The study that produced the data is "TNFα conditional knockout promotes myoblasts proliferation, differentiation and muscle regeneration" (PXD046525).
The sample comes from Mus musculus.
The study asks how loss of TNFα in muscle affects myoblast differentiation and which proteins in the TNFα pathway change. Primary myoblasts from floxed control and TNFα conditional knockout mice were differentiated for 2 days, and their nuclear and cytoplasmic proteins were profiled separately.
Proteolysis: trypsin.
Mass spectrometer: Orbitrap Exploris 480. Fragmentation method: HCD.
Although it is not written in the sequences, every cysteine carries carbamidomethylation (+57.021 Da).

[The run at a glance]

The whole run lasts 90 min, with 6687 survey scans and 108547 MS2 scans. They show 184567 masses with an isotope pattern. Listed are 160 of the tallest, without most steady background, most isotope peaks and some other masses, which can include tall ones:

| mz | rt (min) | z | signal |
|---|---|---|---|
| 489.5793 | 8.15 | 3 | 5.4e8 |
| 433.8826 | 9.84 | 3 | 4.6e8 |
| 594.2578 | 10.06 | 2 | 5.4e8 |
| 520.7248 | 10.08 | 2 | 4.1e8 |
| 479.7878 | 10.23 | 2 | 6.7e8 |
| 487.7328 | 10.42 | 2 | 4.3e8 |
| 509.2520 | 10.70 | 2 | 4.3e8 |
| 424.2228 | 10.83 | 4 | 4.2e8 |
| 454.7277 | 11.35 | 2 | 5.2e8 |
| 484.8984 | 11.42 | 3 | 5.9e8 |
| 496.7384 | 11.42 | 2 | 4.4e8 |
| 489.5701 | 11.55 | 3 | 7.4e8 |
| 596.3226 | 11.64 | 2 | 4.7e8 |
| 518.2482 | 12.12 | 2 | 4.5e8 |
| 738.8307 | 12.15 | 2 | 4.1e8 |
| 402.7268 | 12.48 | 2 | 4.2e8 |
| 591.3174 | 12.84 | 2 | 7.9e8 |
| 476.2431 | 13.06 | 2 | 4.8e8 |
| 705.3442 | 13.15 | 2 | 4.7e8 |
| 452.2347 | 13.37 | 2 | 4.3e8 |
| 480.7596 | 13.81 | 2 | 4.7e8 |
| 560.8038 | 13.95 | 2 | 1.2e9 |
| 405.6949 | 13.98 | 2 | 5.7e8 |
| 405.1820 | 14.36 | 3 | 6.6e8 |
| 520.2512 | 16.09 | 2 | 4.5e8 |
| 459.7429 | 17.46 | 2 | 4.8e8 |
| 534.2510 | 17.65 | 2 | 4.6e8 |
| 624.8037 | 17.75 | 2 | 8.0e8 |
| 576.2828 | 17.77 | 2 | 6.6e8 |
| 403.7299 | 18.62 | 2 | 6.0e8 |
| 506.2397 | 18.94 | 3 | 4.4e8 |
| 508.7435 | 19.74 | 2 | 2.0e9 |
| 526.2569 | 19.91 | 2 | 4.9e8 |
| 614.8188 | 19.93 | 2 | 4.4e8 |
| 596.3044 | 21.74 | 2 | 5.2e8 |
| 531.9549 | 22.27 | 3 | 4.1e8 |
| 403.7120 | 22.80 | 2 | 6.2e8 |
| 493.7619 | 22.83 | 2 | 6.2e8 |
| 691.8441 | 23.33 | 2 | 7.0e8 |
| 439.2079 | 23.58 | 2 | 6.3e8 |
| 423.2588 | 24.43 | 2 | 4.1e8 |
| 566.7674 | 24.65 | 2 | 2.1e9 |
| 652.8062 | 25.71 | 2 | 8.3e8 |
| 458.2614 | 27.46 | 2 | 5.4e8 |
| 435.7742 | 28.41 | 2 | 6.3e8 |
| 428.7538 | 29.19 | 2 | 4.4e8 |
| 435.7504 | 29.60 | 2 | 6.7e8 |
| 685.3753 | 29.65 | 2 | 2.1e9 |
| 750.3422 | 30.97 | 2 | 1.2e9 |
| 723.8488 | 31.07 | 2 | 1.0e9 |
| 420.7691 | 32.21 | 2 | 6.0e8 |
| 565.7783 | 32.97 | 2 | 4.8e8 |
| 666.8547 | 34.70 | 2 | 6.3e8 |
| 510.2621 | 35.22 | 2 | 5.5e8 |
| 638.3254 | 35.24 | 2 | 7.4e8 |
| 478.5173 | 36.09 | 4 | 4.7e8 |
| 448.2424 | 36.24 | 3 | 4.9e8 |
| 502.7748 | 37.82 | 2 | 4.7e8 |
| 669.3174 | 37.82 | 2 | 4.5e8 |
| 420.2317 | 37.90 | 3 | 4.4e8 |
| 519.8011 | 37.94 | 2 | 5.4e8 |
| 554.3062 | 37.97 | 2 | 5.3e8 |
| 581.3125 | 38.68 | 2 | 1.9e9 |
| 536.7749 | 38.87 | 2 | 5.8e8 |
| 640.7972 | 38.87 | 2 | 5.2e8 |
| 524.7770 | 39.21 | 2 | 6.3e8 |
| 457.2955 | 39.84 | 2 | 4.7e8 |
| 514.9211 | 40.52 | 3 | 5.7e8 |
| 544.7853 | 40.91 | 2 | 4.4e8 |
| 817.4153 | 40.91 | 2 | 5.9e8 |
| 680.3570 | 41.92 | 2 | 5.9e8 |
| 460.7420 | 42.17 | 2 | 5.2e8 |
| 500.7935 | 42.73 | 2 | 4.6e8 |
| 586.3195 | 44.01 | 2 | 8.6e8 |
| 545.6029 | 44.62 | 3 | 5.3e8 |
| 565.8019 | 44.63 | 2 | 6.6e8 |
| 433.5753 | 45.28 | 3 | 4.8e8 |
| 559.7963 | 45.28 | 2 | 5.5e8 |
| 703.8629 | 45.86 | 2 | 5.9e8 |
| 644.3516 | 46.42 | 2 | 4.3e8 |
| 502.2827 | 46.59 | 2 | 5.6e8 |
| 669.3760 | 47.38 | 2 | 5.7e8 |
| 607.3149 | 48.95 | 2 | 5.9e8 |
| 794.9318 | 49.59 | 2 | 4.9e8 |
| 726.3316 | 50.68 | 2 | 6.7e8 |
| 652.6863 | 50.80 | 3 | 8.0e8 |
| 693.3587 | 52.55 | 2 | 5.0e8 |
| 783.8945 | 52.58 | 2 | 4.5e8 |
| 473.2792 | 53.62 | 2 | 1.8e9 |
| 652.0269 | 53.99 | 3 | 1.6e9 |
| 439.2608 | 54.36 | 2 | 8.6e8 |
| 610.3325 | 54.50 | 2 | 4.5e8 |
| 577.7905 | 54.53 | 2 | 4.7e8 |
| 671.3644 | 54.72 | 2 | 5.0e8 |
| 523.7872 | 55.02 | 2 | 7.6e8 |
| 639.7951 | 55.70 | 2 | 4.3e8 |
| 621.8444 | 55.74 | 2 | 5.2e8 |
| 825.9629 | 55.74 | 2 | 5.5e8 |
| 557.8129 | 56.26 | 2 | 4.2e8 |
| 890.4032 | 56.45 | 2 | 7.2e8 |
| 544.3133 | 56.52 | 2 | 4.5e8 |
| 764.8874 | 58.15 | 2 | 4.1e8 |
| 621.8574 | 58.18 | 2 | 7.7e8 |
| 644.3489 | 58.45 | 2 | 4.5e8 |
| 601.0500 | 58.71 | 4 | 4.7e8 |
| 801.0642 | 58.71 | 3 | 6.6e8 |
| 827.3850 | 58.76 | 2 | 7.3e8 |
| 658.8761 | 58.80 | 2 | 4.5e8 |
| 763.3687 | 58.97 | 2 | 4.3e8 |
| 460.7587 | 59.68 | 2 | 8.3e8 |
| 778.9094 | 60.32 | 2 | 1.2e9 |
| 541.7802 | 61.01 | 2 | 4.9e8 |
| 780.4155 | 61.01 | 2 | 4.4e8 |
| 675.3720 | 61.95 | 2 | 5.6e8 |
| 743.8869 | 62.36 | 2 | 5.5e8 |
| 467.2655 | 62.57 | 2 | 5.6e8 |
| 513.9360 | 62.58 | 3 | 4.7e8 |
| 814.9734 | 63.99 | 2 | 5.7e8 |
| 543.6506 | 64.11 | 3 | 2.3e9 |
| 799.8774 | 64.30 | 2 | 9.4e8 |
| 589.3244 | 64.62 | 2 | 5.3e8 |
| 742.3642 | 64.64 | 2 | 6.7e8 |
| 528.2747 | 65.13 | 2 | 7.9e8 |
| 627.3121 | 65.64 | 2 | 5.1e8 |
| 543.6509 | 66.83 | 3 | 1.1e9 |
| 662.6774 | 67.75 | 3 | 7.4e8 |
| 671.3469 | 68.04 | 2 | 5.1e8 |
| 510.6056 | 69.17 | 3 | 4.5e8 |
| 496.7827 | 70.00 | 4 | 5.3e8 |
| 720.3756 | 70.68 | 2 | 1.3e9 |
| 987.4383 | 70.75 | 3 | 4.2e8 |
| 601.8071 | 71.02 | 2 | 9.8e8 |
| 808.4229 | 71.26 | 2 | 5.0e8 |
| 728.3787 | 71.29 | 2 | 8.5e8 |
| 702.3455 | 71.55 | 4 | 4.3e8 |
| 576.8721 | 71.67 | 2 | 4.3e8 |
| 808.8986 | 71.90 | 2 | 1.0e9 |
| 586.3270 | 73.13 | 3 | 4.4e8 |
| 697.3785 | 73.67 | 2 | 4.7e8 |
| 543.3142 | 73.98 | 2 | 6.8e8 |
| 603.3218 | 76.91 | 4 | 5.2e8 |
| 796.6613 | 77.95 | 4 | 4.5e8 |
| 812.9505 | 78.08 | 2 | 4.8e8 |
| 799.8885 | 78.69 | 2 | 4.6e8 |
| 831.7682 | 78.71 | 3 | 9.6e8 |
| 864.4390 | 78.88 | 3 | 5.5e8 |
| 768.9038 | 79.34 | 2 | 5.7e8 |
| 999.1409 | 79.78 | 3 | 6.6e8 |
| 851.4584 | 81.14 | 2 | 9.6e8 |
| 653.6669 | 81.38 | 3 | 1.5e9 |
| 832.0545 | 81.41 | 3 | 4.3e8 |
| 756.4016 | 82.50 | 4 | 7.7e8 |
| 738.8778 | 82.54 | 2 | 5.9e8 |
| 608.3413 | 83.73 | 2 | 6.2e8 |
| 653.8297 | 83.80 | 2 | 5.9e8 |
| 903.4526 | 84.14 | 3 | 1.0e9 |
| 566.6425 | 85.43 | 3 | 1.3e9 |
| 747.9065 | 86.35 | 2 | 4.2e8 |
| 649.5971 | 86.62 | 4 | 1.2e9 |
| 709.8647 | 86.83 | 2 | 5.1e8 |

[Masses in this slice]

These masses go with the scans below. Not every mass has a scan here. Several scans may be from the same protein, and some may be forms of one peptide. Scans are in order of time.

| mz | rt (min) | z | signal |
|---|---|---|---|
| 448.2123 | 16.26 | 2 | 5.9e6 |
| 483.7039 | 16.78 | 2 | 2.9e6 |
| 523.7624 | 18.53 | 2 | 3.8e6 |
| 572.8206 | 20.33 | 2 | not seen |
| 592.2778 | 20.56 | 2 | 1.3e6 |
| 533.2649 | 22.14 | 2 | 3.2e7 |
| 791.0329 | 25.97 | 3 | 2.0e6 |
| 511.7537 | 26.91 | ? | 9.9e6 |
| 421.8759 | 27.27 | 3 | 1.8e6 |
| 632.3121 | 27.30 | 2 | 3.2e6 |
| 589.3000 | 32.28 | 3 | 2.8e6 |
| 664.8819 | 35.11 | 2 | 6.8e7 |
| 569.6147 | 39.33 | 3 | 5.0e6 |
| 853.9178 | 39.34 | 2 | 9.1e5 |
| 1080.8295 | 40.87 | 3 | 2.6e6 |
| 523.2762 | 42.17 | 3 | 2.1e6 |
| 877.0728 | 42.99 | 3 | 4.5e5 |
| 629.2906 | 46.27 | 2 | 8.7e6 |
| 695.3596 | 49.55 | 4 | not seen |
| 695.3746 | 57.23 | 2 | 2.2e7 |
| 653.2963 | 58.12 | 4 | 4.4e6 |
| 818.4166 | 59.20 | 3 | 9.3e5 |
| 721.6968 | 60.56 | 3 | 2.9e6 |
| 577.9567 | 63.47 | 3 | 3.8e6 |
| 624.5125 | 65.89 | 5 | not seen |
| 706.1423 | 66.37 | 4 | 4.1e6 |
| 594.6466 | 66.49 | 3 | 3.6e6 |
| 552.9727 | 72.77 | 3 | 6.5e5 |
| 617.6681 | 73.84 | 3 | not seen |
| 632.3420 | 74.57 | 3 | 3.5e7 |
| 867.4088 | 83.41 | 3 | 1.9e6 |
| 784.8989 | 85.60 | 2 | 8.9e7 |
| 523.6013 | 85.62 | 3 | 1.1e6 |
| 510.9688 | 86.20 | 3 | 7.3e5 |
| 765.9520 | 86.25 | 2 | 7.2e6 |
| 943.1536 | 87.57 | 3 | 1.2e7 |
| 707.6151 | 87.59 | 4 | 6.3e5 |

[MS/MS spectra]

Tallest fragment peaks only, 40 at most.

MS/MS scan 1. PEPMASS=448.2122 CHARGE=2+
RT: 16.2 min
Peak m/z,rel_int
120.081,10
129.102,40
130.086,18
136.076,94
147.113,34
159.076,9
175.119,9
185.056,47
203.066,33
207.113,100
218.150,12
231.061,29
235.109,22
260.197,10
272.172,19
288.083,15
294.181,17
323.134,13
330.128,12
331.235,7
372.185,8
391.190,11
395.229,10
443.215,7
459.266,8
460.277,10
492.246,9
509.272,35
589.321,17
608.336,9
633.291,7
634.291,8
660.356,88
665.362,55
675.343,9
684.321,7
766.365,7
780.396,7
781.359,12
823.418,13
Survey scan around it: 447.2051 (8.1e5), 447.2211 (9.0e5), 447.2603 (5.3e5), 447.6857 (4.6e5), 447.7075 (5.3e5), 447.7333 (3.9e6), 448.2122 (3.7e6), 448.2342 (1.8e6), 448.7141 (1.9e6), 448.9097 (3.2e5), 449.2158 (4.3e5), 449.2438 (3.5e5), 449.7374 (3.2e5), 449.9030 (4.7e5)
Best candidate: DDGVNTFK
Confidence in the match: firm, 99%
Marked peaks:
120.081: immonium F
129.102: y1-H2O
130.086: y1-NH3
147.113: y1
203.066: a2
231.061: b2
288.083: b3
294.181: y2
372.185: internal GVNT
395.229: y3
492.246: y4-NH3
509.272: y4
608.336: y5
665.362: y6
780.396: y7

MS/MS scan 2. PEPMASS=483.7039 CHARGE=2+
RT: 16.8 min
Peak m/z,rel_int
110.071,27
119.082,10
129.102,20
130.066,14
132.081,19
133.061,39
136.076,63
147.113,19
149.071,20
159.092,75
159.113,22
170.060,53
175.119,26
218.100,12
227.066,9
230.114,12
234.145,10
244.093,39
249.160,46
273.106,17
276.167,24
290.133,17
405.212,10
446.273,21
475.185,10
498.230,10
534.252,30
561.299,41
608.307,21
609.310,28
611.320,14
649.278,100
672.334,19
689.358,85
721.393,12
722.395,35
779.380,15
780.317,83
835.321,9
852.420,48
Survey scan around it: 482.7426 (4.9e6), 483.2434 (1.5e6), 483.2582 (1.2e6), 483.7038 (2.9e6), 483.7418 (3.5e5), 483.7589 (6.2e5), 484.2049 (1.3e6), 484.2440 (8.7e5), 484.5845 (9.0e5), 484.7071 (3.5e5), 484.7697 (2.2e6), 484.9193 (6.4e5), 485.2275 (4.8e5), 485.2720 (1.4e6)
Best candidate: WMDEETR
Confidence in the match: firm, 99%
Marked peaks:
159.092: immonium W
175.119: y1
276.167: y2
290.133: a2
405.212: y3
475.185: precursor-NH3^2
534.252: y4
649.278: y5
780.317: y6
Probable co-eluting peptide: IYQDSALR, charge 2, m/z 483.26; its peaks: y4 446.273, y5 561.299, y6 689.358, y7 852.420

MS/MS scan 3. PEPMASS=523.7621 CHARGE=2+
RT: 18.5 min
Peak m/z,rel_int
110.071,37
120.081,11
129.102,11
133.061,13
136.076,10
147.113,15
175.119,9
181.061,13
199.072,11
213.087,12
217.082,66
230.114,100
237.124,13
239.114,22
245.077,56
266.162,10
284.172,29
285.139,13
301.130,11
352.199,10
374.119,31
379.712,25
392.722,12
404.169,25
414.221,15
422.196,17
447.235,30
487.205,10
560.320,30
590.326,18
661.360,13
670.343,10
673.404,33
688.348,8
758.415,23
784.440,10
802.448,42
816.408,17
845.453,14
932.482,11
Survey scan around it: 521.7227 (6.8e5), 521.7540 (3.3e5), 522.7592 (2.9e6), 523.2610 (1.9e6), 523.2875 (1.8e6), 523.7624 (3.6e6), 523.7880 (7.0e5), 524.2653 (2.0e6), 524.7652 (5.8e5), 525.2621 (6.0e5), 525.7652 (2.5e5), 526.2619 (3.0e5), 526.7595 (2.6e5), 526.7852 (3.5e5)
Best candidate: DEELIYHK
Confidence in the match: firm, 99%
Marked peaks:
110.071: immonium H
129.102: y1-H2O
136.076: immonium Y
147.113: y1
217.082: a2
245.077: b2
266.162: y2-H2O
284.172: y2
301.130: internal YH
374.119: b3
392.722: y6-H2O^2
447.235: y3
487.205: b4
560.320: y4
673.404: y5
784.440: y6-H2O
802.448: y6

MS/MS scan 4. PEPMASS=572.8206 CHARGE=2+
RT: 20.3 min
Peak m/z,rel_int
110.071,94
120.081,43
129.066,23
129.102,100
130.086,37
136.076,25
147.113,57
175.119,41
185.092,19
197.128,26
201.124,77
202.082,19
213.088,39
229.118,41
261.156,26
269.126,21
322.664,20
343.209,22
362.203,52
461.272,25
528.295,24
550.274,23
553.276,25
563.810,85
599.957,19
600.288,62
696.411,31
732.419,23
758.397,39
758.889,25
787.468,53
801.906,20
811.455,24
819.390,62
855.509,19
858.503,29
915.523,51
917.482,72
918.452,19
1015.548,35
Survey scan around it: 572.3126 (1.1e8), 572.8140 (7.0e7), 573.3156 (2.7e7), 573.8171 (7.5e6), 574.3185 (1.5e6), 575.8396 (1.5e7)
Best candidate: AGTGANVIVTGGK
Confidence in the match: firm, 99%
Marked peaks:
129.066: b2
129.102: y1-H2O
130.086: y1-NH3
147.113: y1
261.156: y3
269.126: b4-H2O
362.203: y4
461.272: y5
528.295: y12-H2O^2
553.276: b7-H2O
563.810: precursor-H2O^2
787.468: y8
858.503: y9
915.523: y10

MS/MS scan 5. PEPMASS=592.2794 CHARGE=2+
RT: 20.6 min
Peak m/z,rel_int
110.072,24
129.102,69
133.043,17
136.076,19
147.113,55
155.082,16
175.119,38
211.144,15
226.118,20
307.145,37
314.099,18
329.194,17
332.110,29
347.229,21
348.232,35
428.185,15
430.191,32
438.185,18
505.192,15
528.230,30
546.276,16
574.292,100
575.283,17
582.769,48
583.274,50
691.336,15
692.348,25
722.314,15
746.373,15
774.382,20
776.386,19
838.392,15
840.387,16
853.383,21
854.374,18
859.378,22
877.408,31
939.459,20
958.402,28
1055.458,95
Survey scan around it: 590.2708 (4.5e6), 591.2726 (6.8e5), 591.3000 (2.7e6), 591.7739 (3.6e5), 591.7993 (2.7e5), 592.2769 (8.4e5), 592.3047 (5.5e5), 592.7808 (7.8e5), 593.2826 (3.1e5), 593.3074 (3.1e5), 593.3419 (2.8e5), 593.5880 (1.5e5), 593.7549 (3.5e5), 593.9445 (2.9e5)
Best candidate: KPEYDIMCK
Confidence in the match: firm, 99%
Marked peaks:
129.102: y1-H2O
133.043: immonium C(cam)
136.076: immonium Y
147.113: y1
307.145: y2
438.185: y3
505.192: internal PEYD
528.230: y8^2
583.274: precursor-H2O^2
746.373: b6
877.408: b7
958.402: y7
1055.458: y8

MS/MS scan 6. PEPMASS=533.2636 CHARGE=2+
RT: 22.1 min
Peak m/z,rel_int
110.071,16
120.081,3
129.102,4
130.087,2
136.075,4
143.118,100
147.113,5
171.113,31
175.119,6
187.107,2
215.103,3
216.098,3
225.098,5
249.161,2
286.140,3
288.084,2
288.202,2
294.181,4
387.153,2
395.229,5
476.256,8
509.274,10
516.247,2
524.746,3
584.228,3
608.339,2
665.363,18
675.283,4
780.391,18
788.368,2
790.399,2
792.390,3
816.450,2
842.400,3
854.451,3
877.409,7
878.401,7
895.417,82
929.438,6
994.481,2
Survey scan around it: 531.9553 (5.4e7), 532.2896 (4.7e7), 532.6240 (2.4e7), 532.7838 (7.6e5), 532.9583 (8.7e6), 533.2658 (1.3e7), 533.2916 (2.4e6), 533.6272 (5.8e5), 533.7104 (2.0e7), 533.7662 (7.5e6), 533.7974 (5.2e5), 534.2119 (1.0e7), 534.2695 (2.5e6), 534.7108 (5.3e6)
Compared with scan 1, the neutral mass is about 170.10 Da heavier. Recurring here: that scan's y1, y2, y3, y4, y5, y6 and y7.
Best candidate: AVDDGVNTFK
Confidence in the match: firm, 99%
Marked peaks:
120.081: immonium F
129.102: y1-H2O
130.087: y1-NH3
143.118: a2
147.113: y1
171.113: b2
187.107: internal VD-CO
215.103: internal VD
216.098: internal NT
286.140: b3
288.084: internal DDG
294.181: y2
387.153: internal VDDG
395.229: y3
509.274: y4
524.746: precursor-NH3^2
608.339: y5
665.363: y6
780.391: y7
877.409: y8-H2O
895.417: y8
994.481: y9

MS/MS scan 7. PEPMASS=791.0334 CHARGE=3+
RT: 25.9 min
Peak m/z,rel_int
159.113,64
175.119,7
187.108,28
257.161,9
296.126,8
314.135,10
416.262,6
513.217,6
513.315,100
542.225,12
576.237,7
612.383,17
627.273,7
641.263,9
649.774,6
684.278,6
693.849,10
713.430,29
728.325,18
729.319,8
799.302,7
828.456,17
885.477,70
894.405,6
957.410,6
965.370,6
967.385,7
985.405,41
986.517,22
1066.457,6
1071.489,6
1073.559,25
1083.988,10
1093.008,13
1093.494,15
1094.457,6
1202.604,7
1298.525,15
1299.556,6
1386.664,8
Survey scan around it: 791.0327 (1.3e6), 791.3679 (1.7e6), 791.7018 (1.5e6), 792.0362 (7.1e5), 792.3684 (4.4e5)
Best candidate: SVSESHTPCPSESTGDTVPLQR
Confidence in the match: firm, 99%
Marked peaks:
159.113: a2
175.119: y1
187.108: b2
257.161: y4^2
314.135: b6^2
416.262: y3
513.315: y4
576.237: b11-H2O^2
612.383: y5
627.273: b6
649.774: b12^2
684.278: b13-H2O^2
693.849: y13^2
713.430: y6
728.325: b7
828.456: y7
885.477: y8
957.410: a9
967.385: b9-H2O
985.405: b9
986.517: y9
1073.559: y10
1083.988: y20-H2O^2
1093.008: y20^2
1202.604: y11
1298.525: b12

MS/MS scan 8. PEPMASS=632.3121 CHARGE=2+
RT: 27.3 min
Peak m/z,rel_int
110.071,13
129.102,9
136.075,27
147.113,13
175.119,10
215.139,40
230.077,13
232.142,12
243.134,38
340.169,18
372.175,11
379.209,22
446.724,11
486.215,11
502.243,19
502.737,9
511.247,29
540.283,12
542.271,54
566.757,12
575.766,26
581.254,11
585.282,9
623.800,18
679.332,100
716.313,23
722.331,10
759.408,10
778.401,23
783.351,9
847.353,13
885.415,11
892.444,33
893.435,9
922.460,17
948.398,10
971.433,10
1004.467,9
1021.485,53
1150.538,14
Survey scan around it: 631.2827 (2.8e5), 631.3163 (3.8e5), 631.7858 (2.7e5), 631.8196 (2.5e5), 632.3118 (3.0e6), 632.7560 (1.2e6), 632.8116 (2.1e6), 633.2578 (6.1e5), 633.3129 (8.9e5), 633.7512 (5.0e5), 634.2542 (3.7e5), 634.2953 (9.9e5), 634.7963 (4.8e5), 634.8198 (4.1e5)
Best candidate: LEENVHYFGR
Confidence in the match: firm, 99%
Marked peaks:
110.071: immonium H
136.075: immonium Y
175.119: y1
215.139: a2
232.142: y2
243.134: b2
340.169: y5^2
372.175: b3
379.209: y3
446.724: y7^2
486.215: b4
502.243: y8-H2O^2
502.737: y8-NH3^2
511.247: y8^2
542.271: y4
566.757: y9-H2O^2
575.766: y9^2
585.282: b5
623.800: precursor-NH3^2
679.332: y5
778.401: y6
885.415: b7
892.444: y7
1004.467: y8-NH3
1021.485: y8
1150.538: y9

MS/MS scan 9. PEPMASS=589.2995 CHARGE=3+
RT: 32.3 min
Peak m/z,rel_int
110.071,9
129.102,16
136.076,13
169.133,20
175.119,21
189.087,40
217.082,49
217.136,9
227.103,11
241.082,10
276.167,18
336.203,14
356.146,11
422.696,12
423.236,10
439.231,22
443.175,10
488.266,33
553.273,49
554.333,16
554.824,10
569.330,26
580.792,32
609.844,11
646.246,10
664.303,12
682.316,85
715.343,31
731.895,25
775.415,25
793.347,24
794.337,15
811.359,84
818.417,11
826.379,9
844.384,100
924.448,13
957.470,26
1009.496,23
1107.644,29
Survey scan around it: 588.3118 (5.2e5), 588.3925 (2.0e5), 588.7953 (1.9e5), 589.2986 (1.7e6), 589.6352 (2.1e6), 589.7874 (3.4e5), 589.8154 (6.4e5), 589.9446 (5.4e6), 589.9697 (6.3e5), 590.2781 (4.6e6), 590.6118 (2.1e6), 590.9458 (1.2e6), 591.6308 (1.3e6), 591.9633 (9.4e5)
Best candidate: SESPEEPALEKPPLDK
Confidence in the match: good, 90%
Marked peaks:
129.102: y1-H2O
189.087: a2
217.082: b2
276.167: y5-H2O^2
356.146: internal PEE
443.175: internal ESPE
488.266: y13^3
569.330: y5
609.844: y11-H2O^2
731.895: y13^2
775.415: y14^2
1107.644: y10
Probable co-eluting peptide: VVHSYEELEENYTR, charge 3, m/z 589.95; its peaks: y1 175.119, b3 336.203, b4 423.236, y3 439.231, y4 553.273, y5 682.316, b6 715.343, y6 811.359, b7 844.384, y7 924.448, b8 957.470

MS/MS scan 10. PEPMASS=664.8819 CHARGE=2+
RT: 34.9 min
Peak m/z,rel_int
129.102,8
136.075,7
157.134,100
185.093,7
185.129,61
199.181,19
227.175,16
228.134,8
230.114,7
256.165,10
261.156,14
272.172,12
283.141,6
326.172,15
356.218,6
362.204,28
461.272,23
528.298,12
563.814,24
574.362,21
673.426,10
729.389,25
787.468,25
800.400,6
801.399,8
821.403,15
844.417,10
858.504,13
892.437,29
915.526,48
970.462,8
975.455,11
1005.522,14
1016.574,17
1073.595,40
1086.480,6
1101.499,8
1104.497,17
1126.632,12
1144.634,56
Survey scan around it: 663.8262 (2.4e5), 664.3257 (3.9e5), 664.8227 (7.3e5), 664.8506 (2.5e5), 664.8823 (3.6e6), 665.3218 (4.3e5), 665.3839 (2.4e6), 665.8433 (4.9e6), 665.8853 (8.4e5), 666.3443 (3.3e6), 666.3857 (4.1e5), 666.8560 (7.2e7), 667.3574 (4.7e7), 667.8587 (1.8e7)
Relative to scan 4, the neutral mass is about 184.12 Da heavier. The peaks in common include scan 4's y3, y4, y5, y8, y9 and y10.
Best candidate: AIAGTGANVIVTGGK
Confidence in the match: firm, 99%
Marked peaks:
129.102: y1-H2O
157.134: a2
185.129: b2
230.114: internal AGT
256.165: b3
261.156: y3
362.204: y4
461.272: y5
528.298: y12-H2O^2
563.814: y13-H2O^2
574.362: y6
673.426: y7
787.468: y8
858.504: y9
915.526: y10
1016.574: y11
1073.595: y12
1144.634: y13

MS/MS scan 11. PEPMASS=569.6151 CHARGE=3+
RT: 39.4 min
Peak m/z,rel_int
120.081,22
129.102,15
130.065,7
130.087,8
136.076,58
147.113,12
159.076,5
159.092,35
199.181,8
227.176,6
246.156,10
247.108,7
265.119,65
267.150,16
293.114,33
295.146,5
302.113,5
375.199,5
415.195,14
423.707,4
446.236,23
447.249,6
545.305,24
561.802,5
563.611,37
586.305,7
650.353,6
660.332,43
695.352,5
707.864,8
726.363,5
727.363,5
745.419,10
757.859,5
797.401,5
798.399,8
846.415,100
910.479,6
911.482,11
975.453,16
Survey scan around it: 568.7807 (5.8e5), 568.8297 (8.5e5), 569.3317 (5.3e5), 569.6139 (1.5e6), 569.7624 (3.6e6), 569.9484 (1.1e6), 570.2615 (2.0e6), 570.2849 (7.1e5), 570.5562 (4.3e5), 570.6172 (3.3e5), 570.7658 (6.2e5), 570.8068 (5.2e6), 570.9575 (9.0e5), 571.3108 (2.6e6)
Best candidate: EYDKDGNLRPWWK
Confidence in the match: good, 90%
Marked peaks:
129.102: y1-H2O
130.087: y1-NH3
136.076: immonium Y
147.113: y1
159.092: immonium W
265.119: a2
293.114: b2
415.195: internal KDGN
563.611: precursor-H2O^3
586.305: y9^2
650.353: y10^2
707.864: y11^2
Probable co-eluting peptide: YEWDVAEAR, charge 2, m/z 569.76; its peaks: y2 246.156, y3 375.199, y4 446.236, y5 545.305, y6 660.332, y7 846.415, y8 975.453

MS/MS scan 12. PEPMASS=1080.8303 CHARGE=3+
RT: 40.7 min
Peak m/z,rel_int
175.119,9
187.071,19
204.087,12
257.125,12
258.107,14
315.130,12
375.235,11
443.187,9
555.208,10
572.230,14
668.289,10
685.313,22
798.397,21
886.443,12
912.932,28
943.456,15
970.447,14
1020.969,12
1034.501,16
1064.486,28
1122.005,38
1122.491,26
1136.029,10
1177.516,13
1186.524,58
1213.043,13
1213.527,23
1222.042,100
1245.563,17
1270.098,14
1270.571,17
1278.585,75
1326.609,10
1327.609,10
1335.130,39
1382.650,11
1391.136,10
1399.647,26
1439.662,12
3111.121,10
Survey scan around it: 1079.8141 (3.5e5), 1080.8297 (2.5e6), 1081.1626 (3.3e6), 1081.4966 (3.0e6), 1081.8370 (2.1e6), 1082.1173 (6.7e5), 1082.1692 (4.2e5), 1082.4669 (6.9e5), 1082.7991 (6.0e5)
Best candidate: GEAGQELLAEDSTDGQSLGHSNTGPGNQDSLR
Confidence in the match: firm, 99%
Marked peaks:
175.119: y1
187.071: b2
257.125: internal AGQ
258.107: b3
315.130: b4
375.235: y3
443.187: b5
555.208: b6-NH3
572.230: b6
668.289: b7-NH3
685.313: b7
798.397: b8
886.443: y8
912.932: y18^2
943.456: y9
970.447: y19^2
1020.969: y20^2
1064.486: y21^2
1122.005: y22^2
1177.516: y23-H2O^2
1186.524: y23^2
1213.043: y24-H2O^2
1213.527: y24-NH3^2
1222.042: y24^2
1278.585: y25^2
1326.609: y26-NH3^2
1335.130: y26^2
1382.650: y13
1391.136: y27-NH3^2
1399.647: y27^2
1439.662: y14

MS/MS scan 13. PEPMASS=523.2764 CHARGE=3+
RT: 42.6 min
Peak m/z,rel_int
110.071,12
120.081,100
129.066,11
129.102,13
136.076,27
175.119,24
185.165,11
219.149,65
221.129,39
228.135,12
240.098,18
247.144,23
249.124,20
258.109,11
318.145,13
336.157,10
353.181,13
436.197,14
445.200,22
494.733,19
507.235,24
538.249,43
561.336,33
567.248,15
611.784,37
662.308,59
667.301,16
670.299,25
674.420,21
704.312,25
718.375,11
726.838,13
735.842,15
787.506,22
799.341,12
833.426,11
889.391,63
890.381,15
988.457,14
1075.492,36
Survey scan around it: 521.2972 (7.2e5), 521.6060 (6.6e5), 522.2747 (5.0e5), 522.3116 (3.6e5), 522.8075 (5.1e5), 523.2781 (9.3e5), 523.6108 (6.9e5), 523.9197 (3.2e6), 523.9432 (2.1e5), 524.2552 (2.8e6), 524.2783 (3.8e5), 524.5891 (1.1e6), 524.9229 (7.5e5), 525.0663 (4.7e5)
Best candidate: KLIELTAEYACTR
Confidence in the match: good, 90%
Marked peaks:
136.076: immonium Y
175.119: y1
436.197: y3
507.235: y4
670.299: y5
799.341: y6
Probable co-eluting peptide: VFTFSVGQHNYDR, charge 3, m/z 523.92; its peaks: b2 247.144, y4 567.248, y5 704.312, y7 889.391, y8 988.457, y9 1075.492

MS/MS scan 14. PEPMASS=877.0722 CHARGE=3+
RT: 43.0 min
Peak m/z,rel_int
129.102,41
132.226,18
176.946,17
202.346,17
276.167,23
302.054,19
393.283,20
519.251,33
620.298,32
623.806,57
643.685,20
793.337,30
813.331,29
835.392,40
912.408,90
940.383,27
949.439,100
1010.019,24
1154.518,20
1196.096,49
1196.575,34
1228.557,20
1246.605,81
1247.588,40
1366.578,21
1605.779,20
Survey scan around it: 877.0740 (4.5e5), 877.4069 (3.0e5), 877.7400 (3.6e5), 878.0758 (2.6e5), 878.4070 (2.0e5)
Best candidate: DPVGDSQNVLENDPSINSQTQDTR
Confidence in the match: good, 90%
Marked peaks:
276.167: y2
519.251: y4
620.298: y5
623.806: y11^2
813.331: b8
835.392: y7
912.408: b9
949.439: y8
1154.518: b11
1246.605: y11
1366.578: b13-NH3

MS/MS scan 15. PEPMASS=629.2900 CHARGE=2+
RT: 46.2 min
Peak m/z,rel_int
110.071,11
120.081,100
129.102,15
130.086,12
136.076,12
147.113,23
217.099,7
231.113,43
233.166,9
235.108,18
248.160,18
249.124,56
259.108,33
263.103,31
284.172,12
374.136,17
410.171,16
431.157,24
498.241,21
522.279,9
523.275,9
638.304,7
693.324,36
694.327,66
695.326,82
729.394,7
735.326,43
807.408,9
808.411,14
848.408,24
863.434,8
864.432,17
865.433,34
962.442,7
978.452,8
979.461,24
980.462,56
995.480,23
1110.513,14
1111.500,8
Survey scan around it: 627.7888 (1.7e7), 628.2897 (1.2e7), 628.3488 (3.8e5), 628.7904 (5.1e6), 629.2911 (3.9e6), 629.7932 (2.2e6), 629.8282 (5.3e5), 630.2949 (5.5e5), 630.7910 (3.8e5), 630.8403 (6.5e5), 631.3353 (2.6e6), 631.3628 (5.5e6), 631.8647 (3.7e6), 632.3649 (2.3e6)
Best candidate: FDFLCQYHK
Confidence in the match: firm, 99%
Marked peaks:
110.071: immonium H
120.081: immonium F
129.102: y1-H2O
130.086: y1-NH3
136.076: immonium Y
147.113: y1
235.108: a2
263.103: b2
284.172: y2
410.171: b3
498.241: y7^2
735.326: y5
848.408: y6
978.452: y7-NH3
995.480: y7
1110.513: y8

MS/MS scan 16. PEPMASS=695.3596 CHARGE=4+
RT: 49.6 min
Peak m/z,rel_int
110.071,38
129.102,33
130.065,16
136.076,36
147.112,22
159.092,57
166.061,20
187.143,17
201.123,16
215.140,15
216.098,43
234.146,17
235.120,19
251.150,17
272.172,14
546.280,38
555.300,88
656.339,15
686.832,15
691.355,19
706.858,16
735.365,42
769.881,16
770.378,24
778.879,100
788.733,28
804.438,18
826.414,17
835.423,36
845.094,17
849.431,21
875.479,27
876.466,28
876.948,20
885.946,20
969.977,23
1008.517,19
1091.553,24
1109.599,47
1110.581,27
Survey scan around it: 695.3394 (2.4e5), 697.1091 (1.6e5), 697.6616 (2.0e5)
Best candidate: SQSLPHSATVTLSGTSDPHALADSALSK
Confidence in the match: good, 90%
Marked peaks:
110.071: immonium H
129.102: y1-H2O
147.112: y1
187.143: internal TL-CO
201.123: y4-NH3^2
215.140: internal TL
216.098: b2
234.146: y2
235.120: internal PH
546.280: b11-H2O^2
555.300: y11^2
656.339: y13^2
691.355: y7
706.858: y14^2
735.365: y15^2
769.881: y16-H2O^2
770.378: y16-NH3^2
778.879: y16^2
804.438: y8
826.414: b17-H2O^2
835.423: y17^2
875.479: y9
876.948: y18-H2O^2
885.946: y18^2
1008.517: b10
1091.553: b11-H2O
1109.599: y11

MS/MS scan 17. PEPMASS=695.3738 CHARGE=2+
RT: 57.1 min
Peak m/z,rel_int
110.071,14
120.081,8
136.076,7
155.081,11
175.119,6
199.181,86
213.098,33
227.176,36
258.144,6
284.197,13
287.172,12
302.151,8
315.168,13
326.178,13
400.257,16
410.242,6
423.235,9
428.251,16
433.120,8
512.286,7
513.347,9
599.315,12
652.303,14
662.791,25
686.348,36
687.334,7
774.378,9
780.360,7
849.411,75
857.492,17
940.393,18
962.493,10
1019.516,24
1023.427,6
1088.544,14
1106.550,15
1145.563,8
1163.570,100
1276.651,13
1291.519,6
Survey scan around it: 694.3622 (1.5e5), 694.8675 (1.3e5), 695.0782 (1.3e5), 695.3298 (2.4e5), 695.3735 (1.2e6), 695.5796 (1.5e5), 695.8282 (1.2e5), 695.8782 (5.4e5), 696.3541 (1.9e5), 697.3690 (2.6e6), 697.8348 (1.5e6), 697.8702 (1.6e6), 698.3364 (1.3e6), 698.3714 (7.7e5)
Best candidate: ILGSGIYSSSVLHG
Confidence in the match: firm, 99%
Marked peaks:
110.071: immonium H
136.076: immonium Y
199.181: a2
213.098: y2
227.176: b2
258.144: internal LGS
284.197: b3
315.168: internal LGSG
400.257: a5
410.242: b5-H2O
428.251: b5
512.286: y5
599.315: y6
686.348: y7
849.411: y8
962.493: y9
1019.516: y10
1088.544: y11-H2O
1106.550: y11
1145.563: y12-H2O
1163.570: y12
1276.651: y13

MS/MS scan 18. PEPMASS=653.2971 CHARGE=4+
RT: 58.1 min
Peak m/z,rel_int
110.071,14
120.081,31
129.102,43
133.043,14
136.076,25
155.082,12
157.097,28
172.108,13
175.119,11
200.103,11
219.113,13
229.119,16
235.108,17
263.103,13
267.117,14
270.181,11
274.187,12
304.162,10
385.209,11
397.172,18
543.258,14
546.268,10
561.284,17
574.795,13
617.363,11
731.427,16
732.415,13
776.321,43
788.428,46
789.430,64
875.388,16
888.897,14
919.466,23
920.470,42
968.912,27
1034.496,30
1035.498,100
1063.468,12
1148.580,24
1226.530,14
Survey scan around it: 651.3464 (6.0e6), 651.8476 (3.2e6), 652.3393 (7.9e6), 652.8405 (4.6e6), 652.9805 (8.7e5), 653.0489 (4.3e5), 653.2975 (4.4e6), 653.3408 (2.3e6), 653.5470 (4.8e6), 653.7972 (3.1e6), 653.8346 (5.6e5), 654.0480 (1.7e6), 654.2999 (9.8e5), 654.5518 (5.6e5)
Best candidate: QAVDFLCNEGHIYSTVDDDHFK
Confidence in the match: good, 90%
Marked peaks:
110.071: immonium H
120.081: immonium F
129.102: y1-H2O
133.043: immonium C(cam)
136.076: immonium Y
172.108: a2
200.103: b2
397.172: b4-NH3
543.258: b5-H2O
546.268: y4
776.321: y6
875.388: y7
888.897: y15^2
968.912: y16^2
1063.468: y9
1226.530: y10
Probable co-eluting peptide: GVIDMGNSLIER, charge 2, m/z 652.34; its peaks: b2 157.097, y1 175.119, b3 270.181, y2 304.162, b4 385.209, y5 617.363, y7 788.428, y8 919.466, y9 1034.496

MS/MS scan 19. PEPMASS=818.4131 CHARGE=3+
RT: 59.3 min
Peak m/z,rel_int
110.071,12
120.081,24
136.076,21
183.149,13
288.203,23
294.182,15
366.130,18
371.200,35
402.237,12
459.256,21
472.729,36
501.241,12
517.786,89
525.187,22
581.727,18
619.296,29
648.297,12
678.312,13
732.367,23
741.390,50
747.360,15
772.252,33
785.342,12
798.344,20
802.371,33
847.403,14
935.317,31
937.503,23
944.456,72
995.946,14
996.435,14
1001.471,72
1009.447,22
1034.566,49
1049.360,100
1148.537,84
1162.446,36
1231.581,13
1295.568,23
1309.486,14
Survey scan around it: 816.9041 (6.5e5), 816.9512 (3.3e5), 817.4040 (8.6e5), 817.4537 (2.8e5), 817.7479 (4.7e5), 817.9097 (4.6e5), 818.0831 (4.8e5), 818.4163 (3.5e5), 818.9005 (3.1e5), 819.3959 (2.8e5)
Best candidate: TTEPEPEPQPIAEPPVPPSGDLR
Confidence in the match: tentative, 60%
Not ruled out: something else - tentative, 40%
Marked peaks:
288.203: y2
294.182: internal PPV
371.200: y7^2
517.786: y10^2
678.312: internal PEPEPQ
741.390: y7
937.503: y9
1009.447: b9
1034.566: y10

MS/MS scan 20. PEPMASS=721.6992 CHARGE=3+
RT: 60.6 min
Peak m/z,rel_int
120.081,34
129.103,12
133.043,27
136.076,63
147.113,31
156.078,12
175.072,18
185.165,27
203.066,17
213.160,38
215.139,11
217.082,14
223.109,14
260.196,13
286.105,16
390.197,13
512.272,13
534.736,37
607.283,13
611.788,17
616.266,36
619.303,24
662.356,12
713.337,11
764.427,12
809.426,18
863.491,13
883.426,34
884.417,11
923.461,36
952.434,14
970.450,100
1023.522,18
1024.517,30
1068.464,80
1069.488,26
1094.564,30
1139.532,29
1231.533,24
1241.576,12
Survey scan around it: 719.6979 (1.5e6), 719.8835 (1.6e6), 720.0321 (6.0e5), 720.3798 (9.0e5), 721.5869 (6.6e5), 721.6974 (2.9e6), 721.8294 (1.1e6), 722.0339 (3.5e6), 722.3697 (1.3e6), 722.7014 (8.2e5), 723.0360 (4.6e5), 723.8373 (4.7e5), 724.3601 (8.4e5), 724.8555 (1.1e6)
Best candidate: EIGTHILVCAVSYTTQGGEK
Confidence in the match: good, 90%
Marked peaks:
129.103: y1-H2O
133.043: immonium C(cam)
136.076: immonium Y
147.113: y1
185.165: internal LV-CO
213.160: internal LV
215.139: a2
390.197: y4
512.272: b9^2
619.303: y6
764.427: b7
863.491: b8
883.426: y8
923.461: y17-H2O^2
952.434: y9-H2O
970.450: y9
1023.522: b9
1094.564: b10

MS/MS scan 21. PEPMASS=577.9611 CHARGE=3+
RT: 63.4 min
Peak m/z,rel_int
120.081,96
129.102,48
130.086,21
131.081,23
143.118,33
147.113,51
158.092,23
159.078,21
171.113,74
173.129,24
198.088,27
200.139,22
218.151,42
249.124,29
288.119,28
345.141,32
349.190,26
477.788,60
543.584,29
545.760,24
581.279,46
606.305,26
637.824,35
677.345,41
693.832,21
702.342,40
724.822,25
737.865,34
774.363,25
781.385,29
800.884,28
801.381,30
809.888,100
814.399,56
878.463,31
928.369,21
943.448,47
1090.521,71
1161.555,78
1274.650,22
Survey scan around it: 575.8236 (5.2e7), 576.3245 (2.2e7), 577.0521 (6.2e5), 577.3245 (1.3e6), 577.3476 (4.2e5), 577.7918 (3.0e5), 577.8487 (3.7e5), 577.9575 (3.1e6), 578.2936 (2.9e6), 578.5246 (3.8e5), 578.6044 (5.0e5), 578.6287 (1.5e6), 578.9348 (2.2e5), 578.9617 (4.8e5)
Best candidate: IGSAELAFEHAAWMAK
Confidence in the match: good, 90%
Marked peaks:
120.081: immonium F
129.102: y1-H2O
130.086: y1-NH3
131.081: internal SA-CO
143.118: a2
147.113: y1
159.078: internal SA
171.113: b2
200.139: y2-H2O
218.151: y2
288.119: internal SAE
345.141: internal GSAE
349.190: y3
545.760: y9^2
581.279: y10^2
606.305: y5
637.824: y11^2
677.345: y6
693.832: y12-NH3^2
702.342: y12^2
737.865: y13^2
781.385: y14^2
800.884: y15-H2O^2
801.381: y15-NH3^2
809.888: y15^2
814.399: y7
943.448: y8
1090.521: y9
1161.555: y10
1274.650: y11

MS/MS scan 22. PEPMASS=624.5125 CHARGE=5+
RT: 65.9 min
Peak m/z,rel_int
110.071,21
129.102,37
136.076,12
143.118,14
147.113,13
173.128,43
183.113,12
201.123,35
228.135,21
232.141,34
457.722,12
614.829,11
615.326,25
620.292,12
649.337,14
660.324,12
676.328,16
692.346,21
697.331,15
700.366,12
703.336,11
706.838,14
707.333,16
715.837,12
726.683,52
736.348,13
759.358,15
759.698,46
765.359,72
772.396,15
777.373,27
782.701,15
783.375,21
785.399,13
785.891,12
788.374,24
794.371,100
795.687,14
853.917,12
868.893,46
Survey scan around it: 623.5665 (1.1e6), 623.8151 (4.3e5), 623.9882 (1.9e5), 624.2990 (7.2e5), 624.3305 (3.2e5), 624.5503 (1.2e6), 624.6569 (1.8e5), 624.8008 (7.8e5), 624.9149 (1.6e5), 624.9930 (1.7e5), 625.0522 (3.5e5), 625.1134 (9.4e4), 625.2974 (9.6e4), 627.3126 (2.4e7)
Best candidate: LNLSASNAAVAELKPDCCIDDVIHHEVK
Confidence in the match: good, 90%
Marked peaks:
110.071: immonium H
129.102: y1-H2O
147.113: y1
228.135: b2
649.337: y5
700.366: b7
726.683: y18^3
759.698: y19^3
783.375: y20^3
868.893: y14^2

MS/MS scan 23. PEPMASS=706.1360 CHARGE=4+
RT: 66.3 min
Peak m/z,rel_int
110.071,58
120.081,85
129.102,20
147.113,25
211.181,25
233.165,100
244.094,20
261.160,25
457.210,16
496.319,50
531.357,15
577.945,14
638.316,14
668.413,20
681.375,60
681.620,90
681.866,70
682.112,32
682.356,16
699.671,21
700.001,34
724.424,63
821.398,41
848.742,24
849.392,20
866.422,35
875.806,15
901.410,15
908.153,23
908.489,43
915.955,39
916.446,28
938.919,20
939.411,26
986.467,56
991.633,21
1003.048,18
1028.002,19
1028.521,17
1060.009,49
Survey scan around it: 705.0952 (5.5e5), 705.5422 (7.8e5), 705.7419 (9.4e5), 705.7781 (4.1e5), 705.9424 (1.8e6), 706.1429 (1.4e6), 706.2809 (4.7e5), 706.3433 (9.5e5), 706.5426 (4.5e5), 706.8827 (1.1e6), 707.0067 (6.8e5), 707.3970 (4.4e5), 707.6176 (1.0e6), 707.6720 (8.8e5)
Best candidate: VPGSIQHVYGAQHPPFDPLLHGTLLK
Confidence in the match: good, 90%
Marked peaks:
110.071: immonium H
120.081: immonium F
129.102: y1-H2O
147.113: y1
457.210: internal PPFD
496.319: y9^2
531.357: y5
668.413: y6
724.424: y13^2
875.806: y24^3
908.153: y25^3
908.489: y25^3 13C
915.955: b17^2
991.633: y9

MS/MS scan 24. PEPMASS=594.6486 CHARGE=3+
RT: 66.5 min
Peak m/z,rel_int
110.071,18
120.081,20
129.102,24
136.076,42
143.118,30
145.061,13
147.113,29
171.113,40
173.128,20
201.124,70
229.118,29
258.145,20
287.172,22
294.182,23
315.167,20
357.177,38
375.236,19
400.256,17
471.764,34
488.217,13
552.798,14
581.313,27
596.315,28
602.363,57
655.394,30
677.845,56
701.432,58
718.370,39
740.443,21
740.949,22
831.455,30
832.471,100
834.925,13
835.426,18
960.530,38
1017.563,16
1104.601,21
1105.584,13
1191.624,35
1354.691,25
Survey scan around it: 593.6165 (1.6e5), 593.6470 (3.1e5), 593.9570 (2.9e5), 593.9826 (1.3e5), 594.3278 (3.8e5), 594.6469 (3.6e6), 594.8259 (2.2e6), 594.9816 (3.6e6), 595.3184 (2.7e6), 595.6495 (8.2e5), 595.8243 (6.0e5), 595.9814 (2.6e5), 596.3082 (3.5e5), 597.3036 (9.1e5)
Best candidate: LGSGIYSSSVLHGMVFK
Confidence in the match: firm, 99%
Marked peaks:
110.071: immonium H
120.081: immonium F
129.102: y1-H2O
136.076: immonium Y
143.118: a2
145.061: internal GS
147.113: y1
171.113: b2
258.145: b3
287.172: a4
294.182: y2
315.167: b4
552.798: y10^2
581.313: y5
596.315: y11^2
677.845: y12^2
718.370: y6
831.455: y7
834.925: y16^2
835.426: y16^2 13C
1017.563: y9
1191.624: y11
1354.691: y12

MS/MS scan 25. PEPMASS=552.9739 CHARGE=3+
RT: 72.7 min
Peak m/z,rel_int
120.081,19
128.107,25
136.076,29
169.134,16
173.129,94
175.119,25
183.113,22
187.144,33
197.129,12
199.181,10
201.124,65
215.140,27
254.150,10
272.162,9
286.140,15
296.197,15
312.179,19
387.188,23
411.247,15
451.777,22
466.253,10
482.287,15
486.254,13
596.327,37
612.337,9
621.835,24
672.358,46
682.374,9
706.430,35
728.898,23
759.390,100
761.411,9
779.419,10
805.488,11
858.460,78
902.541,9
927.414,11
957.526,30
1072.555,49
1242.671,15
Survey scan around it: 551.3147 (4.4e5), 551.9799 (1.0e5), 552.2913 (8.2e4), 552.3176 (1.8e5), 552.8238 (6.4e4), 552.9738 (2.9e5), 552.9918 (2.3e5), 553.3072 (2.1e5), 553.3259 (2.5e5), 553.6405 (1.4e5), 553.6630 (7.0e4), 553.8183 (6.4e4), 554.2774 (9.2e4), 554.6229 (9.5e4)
Best candidate: VTLTGLDVVYNAVHR
Confidence in the match: firm, 99%
Marked peaks:
136.076: immonium Y
173.129: a2
175.119: y1
183.113: b2-H2O
187.144: internal TL-CO
197.129: internal TL-H2O
201.124: b2
215.140: internal TL
254.150: internal LTG-H2O
272.162: internal LTG
286.140: internal GLD
296.197: b3-H2O
312.179: y2
387.188: internal TGLD
411.247: y3
482.287: y4
596.327: y5
621.835: y11^2
672.358: y12^2
682.374: b7-H2O
728.898: y13^2
759.390: y6
779.419: y14^2
858.460: y7
957.526: y8
1072.555: y9
1242.671: y11

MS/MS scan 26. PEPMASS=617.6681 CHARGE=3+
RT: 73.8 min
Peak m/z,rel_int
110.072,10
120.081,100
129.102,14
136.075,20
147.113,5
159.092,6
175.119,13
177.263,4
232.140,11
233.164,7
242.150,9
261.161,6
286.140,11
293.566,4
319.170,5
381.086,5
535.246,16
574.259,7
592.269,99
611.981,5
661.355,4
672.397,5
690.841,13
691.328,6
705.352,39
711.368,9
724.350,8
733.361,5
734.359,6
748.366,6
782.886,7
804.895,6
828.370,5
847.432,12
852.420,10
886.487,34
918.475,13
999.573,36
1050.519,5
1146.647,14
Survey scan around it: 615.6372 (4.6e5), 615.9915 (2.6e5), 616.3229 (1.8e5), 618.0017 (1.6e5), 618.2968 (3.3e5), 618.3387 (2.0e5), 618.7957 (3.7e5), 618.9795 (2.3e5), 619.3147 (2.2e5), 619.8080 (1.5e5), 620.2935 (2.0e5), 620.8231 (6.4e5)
Best candidate: KIEITSVDLFLGSESGR
Confidence in the match: firm, 99%
Marked peaks:
120.081: immonium F
175.119: y1
232.140: y2
233.164: internal LF-CO
261.161: internal LF
319.170: y3
535.246: y5
574.259: y6-H2O
592.269: y6
672.397: b6
705.352: y7
852.420: y8
886.487: b8
999.573: b9
1146.647: b10

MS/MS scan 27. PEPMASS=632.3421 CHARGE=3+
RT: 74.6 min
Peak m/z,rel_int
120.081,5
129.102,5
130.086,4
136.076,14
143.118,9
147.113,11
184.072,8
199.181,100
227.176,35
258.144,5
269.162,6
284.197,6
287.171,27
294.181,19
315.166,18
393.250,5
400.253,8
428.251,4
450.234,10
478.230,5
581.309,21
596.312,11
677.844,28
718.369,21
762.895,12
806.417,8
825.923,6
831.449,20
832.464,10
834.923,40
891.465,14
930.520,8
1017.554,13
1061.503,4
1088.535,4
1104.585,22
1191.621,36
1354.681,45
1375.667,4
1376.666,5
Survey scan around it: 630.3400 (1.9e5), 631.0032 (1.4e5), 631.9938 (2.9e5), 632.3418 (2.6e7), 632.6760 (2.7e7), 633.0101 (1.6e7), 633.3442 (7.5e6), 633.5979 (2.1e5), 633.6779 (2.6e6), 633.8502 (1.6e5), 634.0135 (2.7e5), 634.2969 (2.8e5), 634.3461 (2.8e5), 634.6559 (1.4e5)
Against scan 24, this peptide measures about 113.08 Da heavier. Shared peaks include that scan's y6, y7, y9, y11, y11^2, y12, y12^2 and y16^2. Shifted by that mass: that scan's b2 to 284.197 (b3 here), b4 to 428.251 (b5 here).
Best candidate: ILGSGIYSSSVLHGMVFK
Confidence in the match: firm, 99%
Marked peaks:
120.081: immonium F
129.102: y1-H2O
130.086: y1-NH3
136.076: immonium Y
147.113: y1
199.181: a2
227.176: b2
258.144: internal LGS
284.197: b3
294.181: y2
315.166: internal LGSG
393.250: y3
400.253: a5
428.251: b5
581.309: y5
596.312: y11^2
677.844: y12^2
718.369: y6
762.895: y14^2
806.417: y15^2
825.923: y16-H2O^2
831.449: y7
834.923: y16^2
891.465: y17^2
930.520: y8
1017.554: y9
1104.585: y10
1191.621: y11
1354.681: y12

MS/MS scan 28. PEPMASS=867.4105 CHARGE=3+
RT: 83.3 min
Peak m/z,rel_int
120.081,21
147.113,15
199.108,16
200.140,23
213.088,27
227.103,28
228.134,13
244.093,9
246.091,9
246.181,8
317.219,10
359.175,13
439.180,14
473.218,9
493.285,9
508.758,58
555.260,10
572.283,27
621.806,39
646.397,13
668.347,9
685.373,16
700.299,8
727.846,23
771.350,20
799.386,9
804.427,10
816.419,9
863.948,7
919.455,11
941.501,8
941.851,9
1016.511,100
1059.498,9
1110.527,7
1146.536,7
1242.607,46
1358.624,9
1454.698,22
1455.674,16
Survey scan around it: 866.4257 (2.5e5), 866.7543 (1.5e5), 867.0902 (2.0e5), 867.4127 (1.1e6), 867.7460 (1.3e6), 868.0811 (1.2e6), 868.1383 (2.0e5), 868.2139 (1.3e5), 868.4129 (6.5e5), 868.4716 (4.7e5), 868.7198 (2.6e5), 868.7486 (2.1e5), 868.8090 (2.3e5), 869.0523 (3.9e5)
Best candidate: NLMNVLMNESPDPEPDCDVLAVK
Confidence in the match: firm, 99%
Marked peaks:
147.113: y1
199.108: internal PE-CO
200.140: a2
213.088: internal PD
227.103: internal PE
228.134: b2
244.093: internal NE
246.091: internal MN
246.181: y2
317.219: y3
359.175: b3
439.180: internal PDPE
473.218: b4
508.758: y9^2
555.260: b5-NH3
572.283: b5
621.806: y11^2
668.347: b6-NH3
685.373: b6
700.299: internal PDCDVL
727.846: y13^2
799.386: b7-NH3
804.427: y7
816.419: b7
919.455: y8
1016.511: y9
1059.498: b9
1146.536: b10
1242.607: y11
1358.624: b12
1454.698: y13
1455.674: b13

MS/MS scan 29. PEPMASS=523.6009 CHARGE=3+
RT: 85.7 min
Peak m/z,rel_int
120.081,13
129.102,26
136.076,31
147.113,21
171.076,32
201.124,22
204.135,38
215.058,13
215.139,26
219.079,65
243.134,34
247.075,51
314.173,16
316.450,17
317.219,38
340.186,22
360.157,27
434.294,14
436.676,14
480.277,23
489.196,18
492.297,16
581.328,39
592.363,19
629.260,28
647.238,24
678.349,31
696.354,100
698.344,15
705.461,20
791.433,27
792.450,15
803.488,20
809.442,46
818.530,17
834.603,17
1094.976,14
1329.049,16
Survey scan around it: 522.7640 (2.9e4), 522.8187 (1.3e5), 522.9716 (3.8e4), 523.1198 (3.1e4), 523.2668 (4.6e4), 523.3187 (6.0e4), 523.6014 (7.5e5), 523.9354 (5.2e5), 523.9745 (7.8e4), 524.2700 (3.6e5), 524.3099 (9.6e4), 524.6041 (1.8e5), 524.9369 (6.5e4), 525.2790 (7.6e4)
Best candidate: DMLEASILDTYLGK
Confidence in the match: firm, 99%
Marked peaks:
129.102: y1-H2O
136.076: immonium Y
147.113: y1
201.124: internal SI
204.135: y2
215.139: internal LE-CO
219.079: a2
243.134: internal LE
247.075: b2
314.173: internal LEA
317.219: y3
360.157: b3
480.277: y4
489.196: b4
581.328: y5
629.260: b6-H2O
678.349: y6-H2O
696.354: y6
791.433: y7-H2O
809.442: y7

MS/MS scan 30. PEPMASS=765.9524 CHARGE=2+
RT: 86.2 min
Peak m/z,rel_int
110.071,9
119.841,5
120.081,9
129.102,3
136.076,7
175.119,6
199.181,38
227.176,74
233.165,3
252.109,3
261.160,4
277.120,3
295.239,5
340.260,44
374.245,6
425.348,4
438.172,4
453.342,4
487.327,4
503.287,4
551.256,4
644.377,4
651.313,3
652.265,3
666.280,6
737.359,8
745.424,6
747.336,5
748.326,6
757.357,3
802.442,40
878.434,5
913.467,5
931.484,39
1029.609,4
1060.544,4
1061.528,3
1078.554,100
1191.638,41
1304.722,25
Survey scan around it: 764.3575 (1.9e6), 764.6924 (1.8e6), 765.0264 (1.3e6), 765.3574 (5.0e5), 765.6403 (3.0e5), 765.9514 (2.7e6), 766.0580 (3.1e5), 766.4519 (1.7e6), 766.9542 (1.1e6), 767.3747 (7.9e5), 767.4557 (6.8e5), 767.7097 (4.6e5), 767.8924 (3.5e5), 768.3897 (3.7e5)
Best candidate: ILLIFEGTNEILR
Confidence in the match: firm, 99%
Marked peaks:
120.081: immonium F
175.119: y1
199.181: a2
227.176: b2
233.165: internal IF-CO
261.160: internal IF
277.120: internal FE
340.260: b3
374.245: internal LIF
425.348: a4
453.342: b4
487.327: internal LLIF
503.287: internal LIFE
644.377: y5
745.424: y6
802.442: y7
913.467: y8-H2O
931.484: y8
1060.544: y9-H2O
1061.528: y9-NH3
1078.554: y9
1191.638: y10
1304.722: y11

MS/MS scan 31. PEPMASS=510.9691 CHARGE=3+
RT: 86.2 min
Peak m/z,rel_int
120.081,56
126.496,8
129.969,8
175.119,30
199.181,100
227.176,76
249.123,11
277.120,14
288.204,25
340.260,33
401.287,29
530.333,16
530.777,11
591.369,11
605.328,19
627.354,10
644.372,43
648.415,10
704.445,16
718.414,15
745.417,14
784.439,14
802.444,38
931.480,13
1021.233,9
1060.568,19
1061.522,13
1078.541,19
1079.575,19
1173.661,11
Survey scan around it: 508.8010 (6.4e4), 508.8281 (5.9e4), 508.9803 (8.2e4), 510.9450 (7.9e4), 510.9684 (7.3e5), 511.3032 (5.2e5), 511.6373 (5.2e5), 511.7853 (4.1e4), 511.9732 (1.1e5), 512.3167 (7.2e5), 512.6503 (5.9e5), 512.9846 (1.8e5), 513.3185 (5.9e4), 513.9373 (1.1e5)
The same neutral mass as scan 30, in a different charge state and at about the same time. Shared peaks include scan 30's b2, b3, y1, y5, y6, y7, y8 and y9.
Best candidate: ILLIFEGTNEILR
Confidence in the match: firm, 99%
Marked peaks:
120.081: immonium F
175.119: y1
199.181: a2
227.176: b2
249.123: internal FE-CO
277.120: internal FE
288.204: y2
340.260: b3
401.287: y3
530.333: y4
530.777: y9-H2O^2
627.354: y5-NH3
644.372: y5
745.417: y6
784.439: y7-H2O
802.444: y7
931.480: y8
1061.522: y9-NH3
1078.541: y9

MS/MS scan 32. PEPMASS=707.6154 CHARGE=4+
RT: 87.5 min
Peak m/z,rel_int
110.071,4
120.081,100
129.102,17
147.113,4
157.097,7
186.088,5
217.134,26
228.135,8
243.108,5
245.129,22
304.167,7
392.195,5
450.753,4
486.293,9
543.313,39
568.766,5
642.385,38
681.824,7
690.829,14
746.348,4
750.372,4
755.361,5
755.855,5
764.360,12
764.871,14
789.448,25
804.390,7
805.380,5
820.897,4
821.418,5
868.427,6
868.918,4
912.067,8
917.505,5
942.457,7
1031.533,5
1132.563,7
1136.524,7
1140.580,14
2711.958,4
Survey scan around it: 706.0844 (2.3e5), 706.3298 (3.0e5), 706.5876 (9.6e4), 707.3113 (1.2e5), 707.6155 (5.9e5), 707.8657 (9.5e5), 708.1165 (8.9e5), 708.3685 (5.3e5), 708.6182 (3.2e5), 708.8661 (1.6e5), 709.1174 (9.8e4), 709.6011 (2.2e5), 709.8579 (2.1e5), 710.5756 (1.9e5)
Best candidate: GVFPFPEVSQHELSEINQFVGPLEK
Confidence in the match: good, 90%
Marked peaks:
110.071: immonium H
120.081: immonium F
129.102: a2
147.113: y1
157.097: b2
217.134: internal FP-CO
228.135: internal IN
243.108: internal NQ
245.129: internal FP
304.167: b3
392.195: internal FPF
450.753: y8-NH3^2
486.293: y4
543.313: y5
642.385: y6
789.448: y7
917.505: y8
942.457: b9-H2O
1031.533: y9
1140.580: y20^2

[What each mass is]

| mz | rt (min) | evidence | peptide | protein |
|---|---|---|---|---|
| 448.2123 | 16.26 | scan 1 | DDGVNTFK | Cct8 |
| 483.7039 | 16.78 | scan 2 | WMDEETR | Ece1 |
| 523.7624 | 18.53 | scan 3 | DEELIYHK | Ece1 |
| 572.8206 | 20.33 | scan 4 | AGTGANVIVTGGK | Cct8 |
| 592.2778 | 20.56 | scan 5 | KPEYDIMCK | Ola1 |
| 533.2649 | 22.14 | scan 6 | AVDDGVNTFK | Cct8 |
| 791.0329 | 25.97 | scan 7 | SVSESHTPCPSESTGDTVPLQR | Tbc1d22a |
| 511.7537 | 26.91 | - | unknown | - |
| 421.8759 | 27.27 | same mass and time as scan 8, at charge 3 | LEENVHYFGR | Acad9 |
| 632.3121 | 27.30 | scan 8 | LEENVHYFGR | Acad9 |
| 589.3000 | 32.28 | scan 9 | SESPEEPALEKPPLDK | Tor1aip2 |
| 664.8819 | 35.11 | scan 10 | AIAGTGANVIVTGGK | Cct8 |
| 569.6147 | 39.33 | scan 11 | EYDKDGNLRPWWK | Ece1 |
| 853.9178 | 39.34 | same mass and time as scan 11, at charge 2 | EYDKDGNLRPWWK | Ece1 |
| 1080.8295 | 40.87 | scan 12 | GEAGQELLAEDSTDGQSLGHSNTGPGNQDSLR | Tor1aip2 |
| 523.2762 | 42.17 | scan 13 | KLIELTAEYACTR | Acad9 |
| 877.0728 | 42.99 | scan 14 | DPVGDSQNVLENDPSINSQTQDTR | Tor1aip2 |
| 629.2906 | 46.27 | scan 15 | FDFLCQYHK | Ola1 |
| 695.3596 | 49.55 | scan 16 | SQSLPHSATVTLSGTSDPHALADSALSK | Tbc1d22a |
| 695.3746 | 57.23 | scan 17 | ILGSGIYSSSVLHG | Cct8 |
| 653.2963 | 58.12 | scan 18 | QAVDFLCNEGHIYSTVDDDHFK | Rpa2 |
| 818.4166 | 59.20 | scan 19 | TTEPEPEPQPIAEPPVPPSGDLR (uncertain) | Tbc1d22a, if the peptide is right |
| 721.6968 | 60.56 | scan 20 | EIGTHILVCAVSYTTQGGEK | Trappc13 |
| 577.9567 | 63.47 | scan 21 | IGSAELAFEHAAWMAK | Trappc11 |
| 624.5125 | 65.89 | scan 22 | LNLSASNAAVAELKPDCCIDDVIHHEVK | Trappc13 |
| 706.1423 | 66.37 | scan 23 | VPGSIQHVYGAQHPPFDPLLHGTLLK | Tbc1d22a |
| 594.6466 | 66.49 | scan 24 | LGSGIYSSSVLHGMVFK | Cct8 |
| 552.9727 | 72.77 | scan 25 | VTLTGLDVVYNAVHR | Trappc11 |
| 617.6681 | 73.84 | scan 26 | KIEITSVDLFLGSESGR | Trappc11 |
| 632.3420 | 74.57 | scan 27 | ILGSGIYSSSVLHGMVFK | Cct8 |
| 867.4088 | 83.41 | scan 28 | NLMNVLMNESPDPEPDCDVLAVK | Trappc11 |
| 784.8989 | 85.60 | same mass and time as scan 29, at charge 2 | DMLEASILDTYLGK | Cct8 |
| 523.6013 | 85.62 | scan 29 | DMLEASILDTYLGK | Cct8 |
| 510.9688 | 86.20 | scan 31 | ILLIFEGTNEILR | Acad9 |
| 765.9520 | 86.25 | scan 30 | ILLIFEGTNEILR | Acad9 |
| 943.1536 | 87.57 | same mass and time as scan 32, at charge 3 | GVFPFPEVSQHELSEINQFVGPLEK | Acad9 |
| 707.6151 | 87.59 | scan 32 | GVFPFPEVSQHELSEINQFVGPLEK | Acad9 |

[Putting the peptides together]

- Scans 1, 4, 6, 10, 17, 24, 27 and 29: 8 peptides of T-complex protein 1 subunit theta (Cct8, P42932). These scans cover residues 207-224, 282-296, 391-400 and 491-504 of its 548 residues.
- Scans 2, 3 and 11: 3 peptides of Endothelin-converting enzyme 1 (Ece1, Q4PZA2). These scans cover residues 325-332, 483-489 and 618-630 of its 769 residues.
- Scans 5 and 15: 2 peptides of Obg-like ATPase 1 (Ola1, Q9CZ30). These scans cover residues 71-79 and 180-188 of its 396 residues.
- Scans 7, 16 and 23: 3 peptides of TBC1 domain family member 22A (Tbc1d22a, Q8R5A6). These scans cover residues 18-43 and 142-191 of its 516 residues. Scan 19 may belong here too.
- Scans 8, 13, 30, 31 and 32: 4 peptides of Complex I assembly factor ACAD9, mitochondrial (Acad9, Q8JZN5). These scans cover residues 56-80, 321-333, 425-437 and 505-514 of its 625 residues.
- Scans 9, 12 and 14: 3 peptides of Torsin-1A-interacting protein 2 (Tor1aip2, Q8BYU6). These scans cover residues 19-42, 81-96 and 179-210 of its 502 residues.
- Scans 20 and 22: 2 peptides of Trafficking protein particle complex subunit 13 (Trappc13, Q3TIR1). These scans cover residues 110-157 of its 417 residues.
- Scans 21, 25, 26 and 28: 4 peptides of Trafficking protein particle complex subunit 11 (Trappc11, B2RXC1). These scans cover residues 20-34, 306-321, 537-559 and 681-697 of its 1133 residues.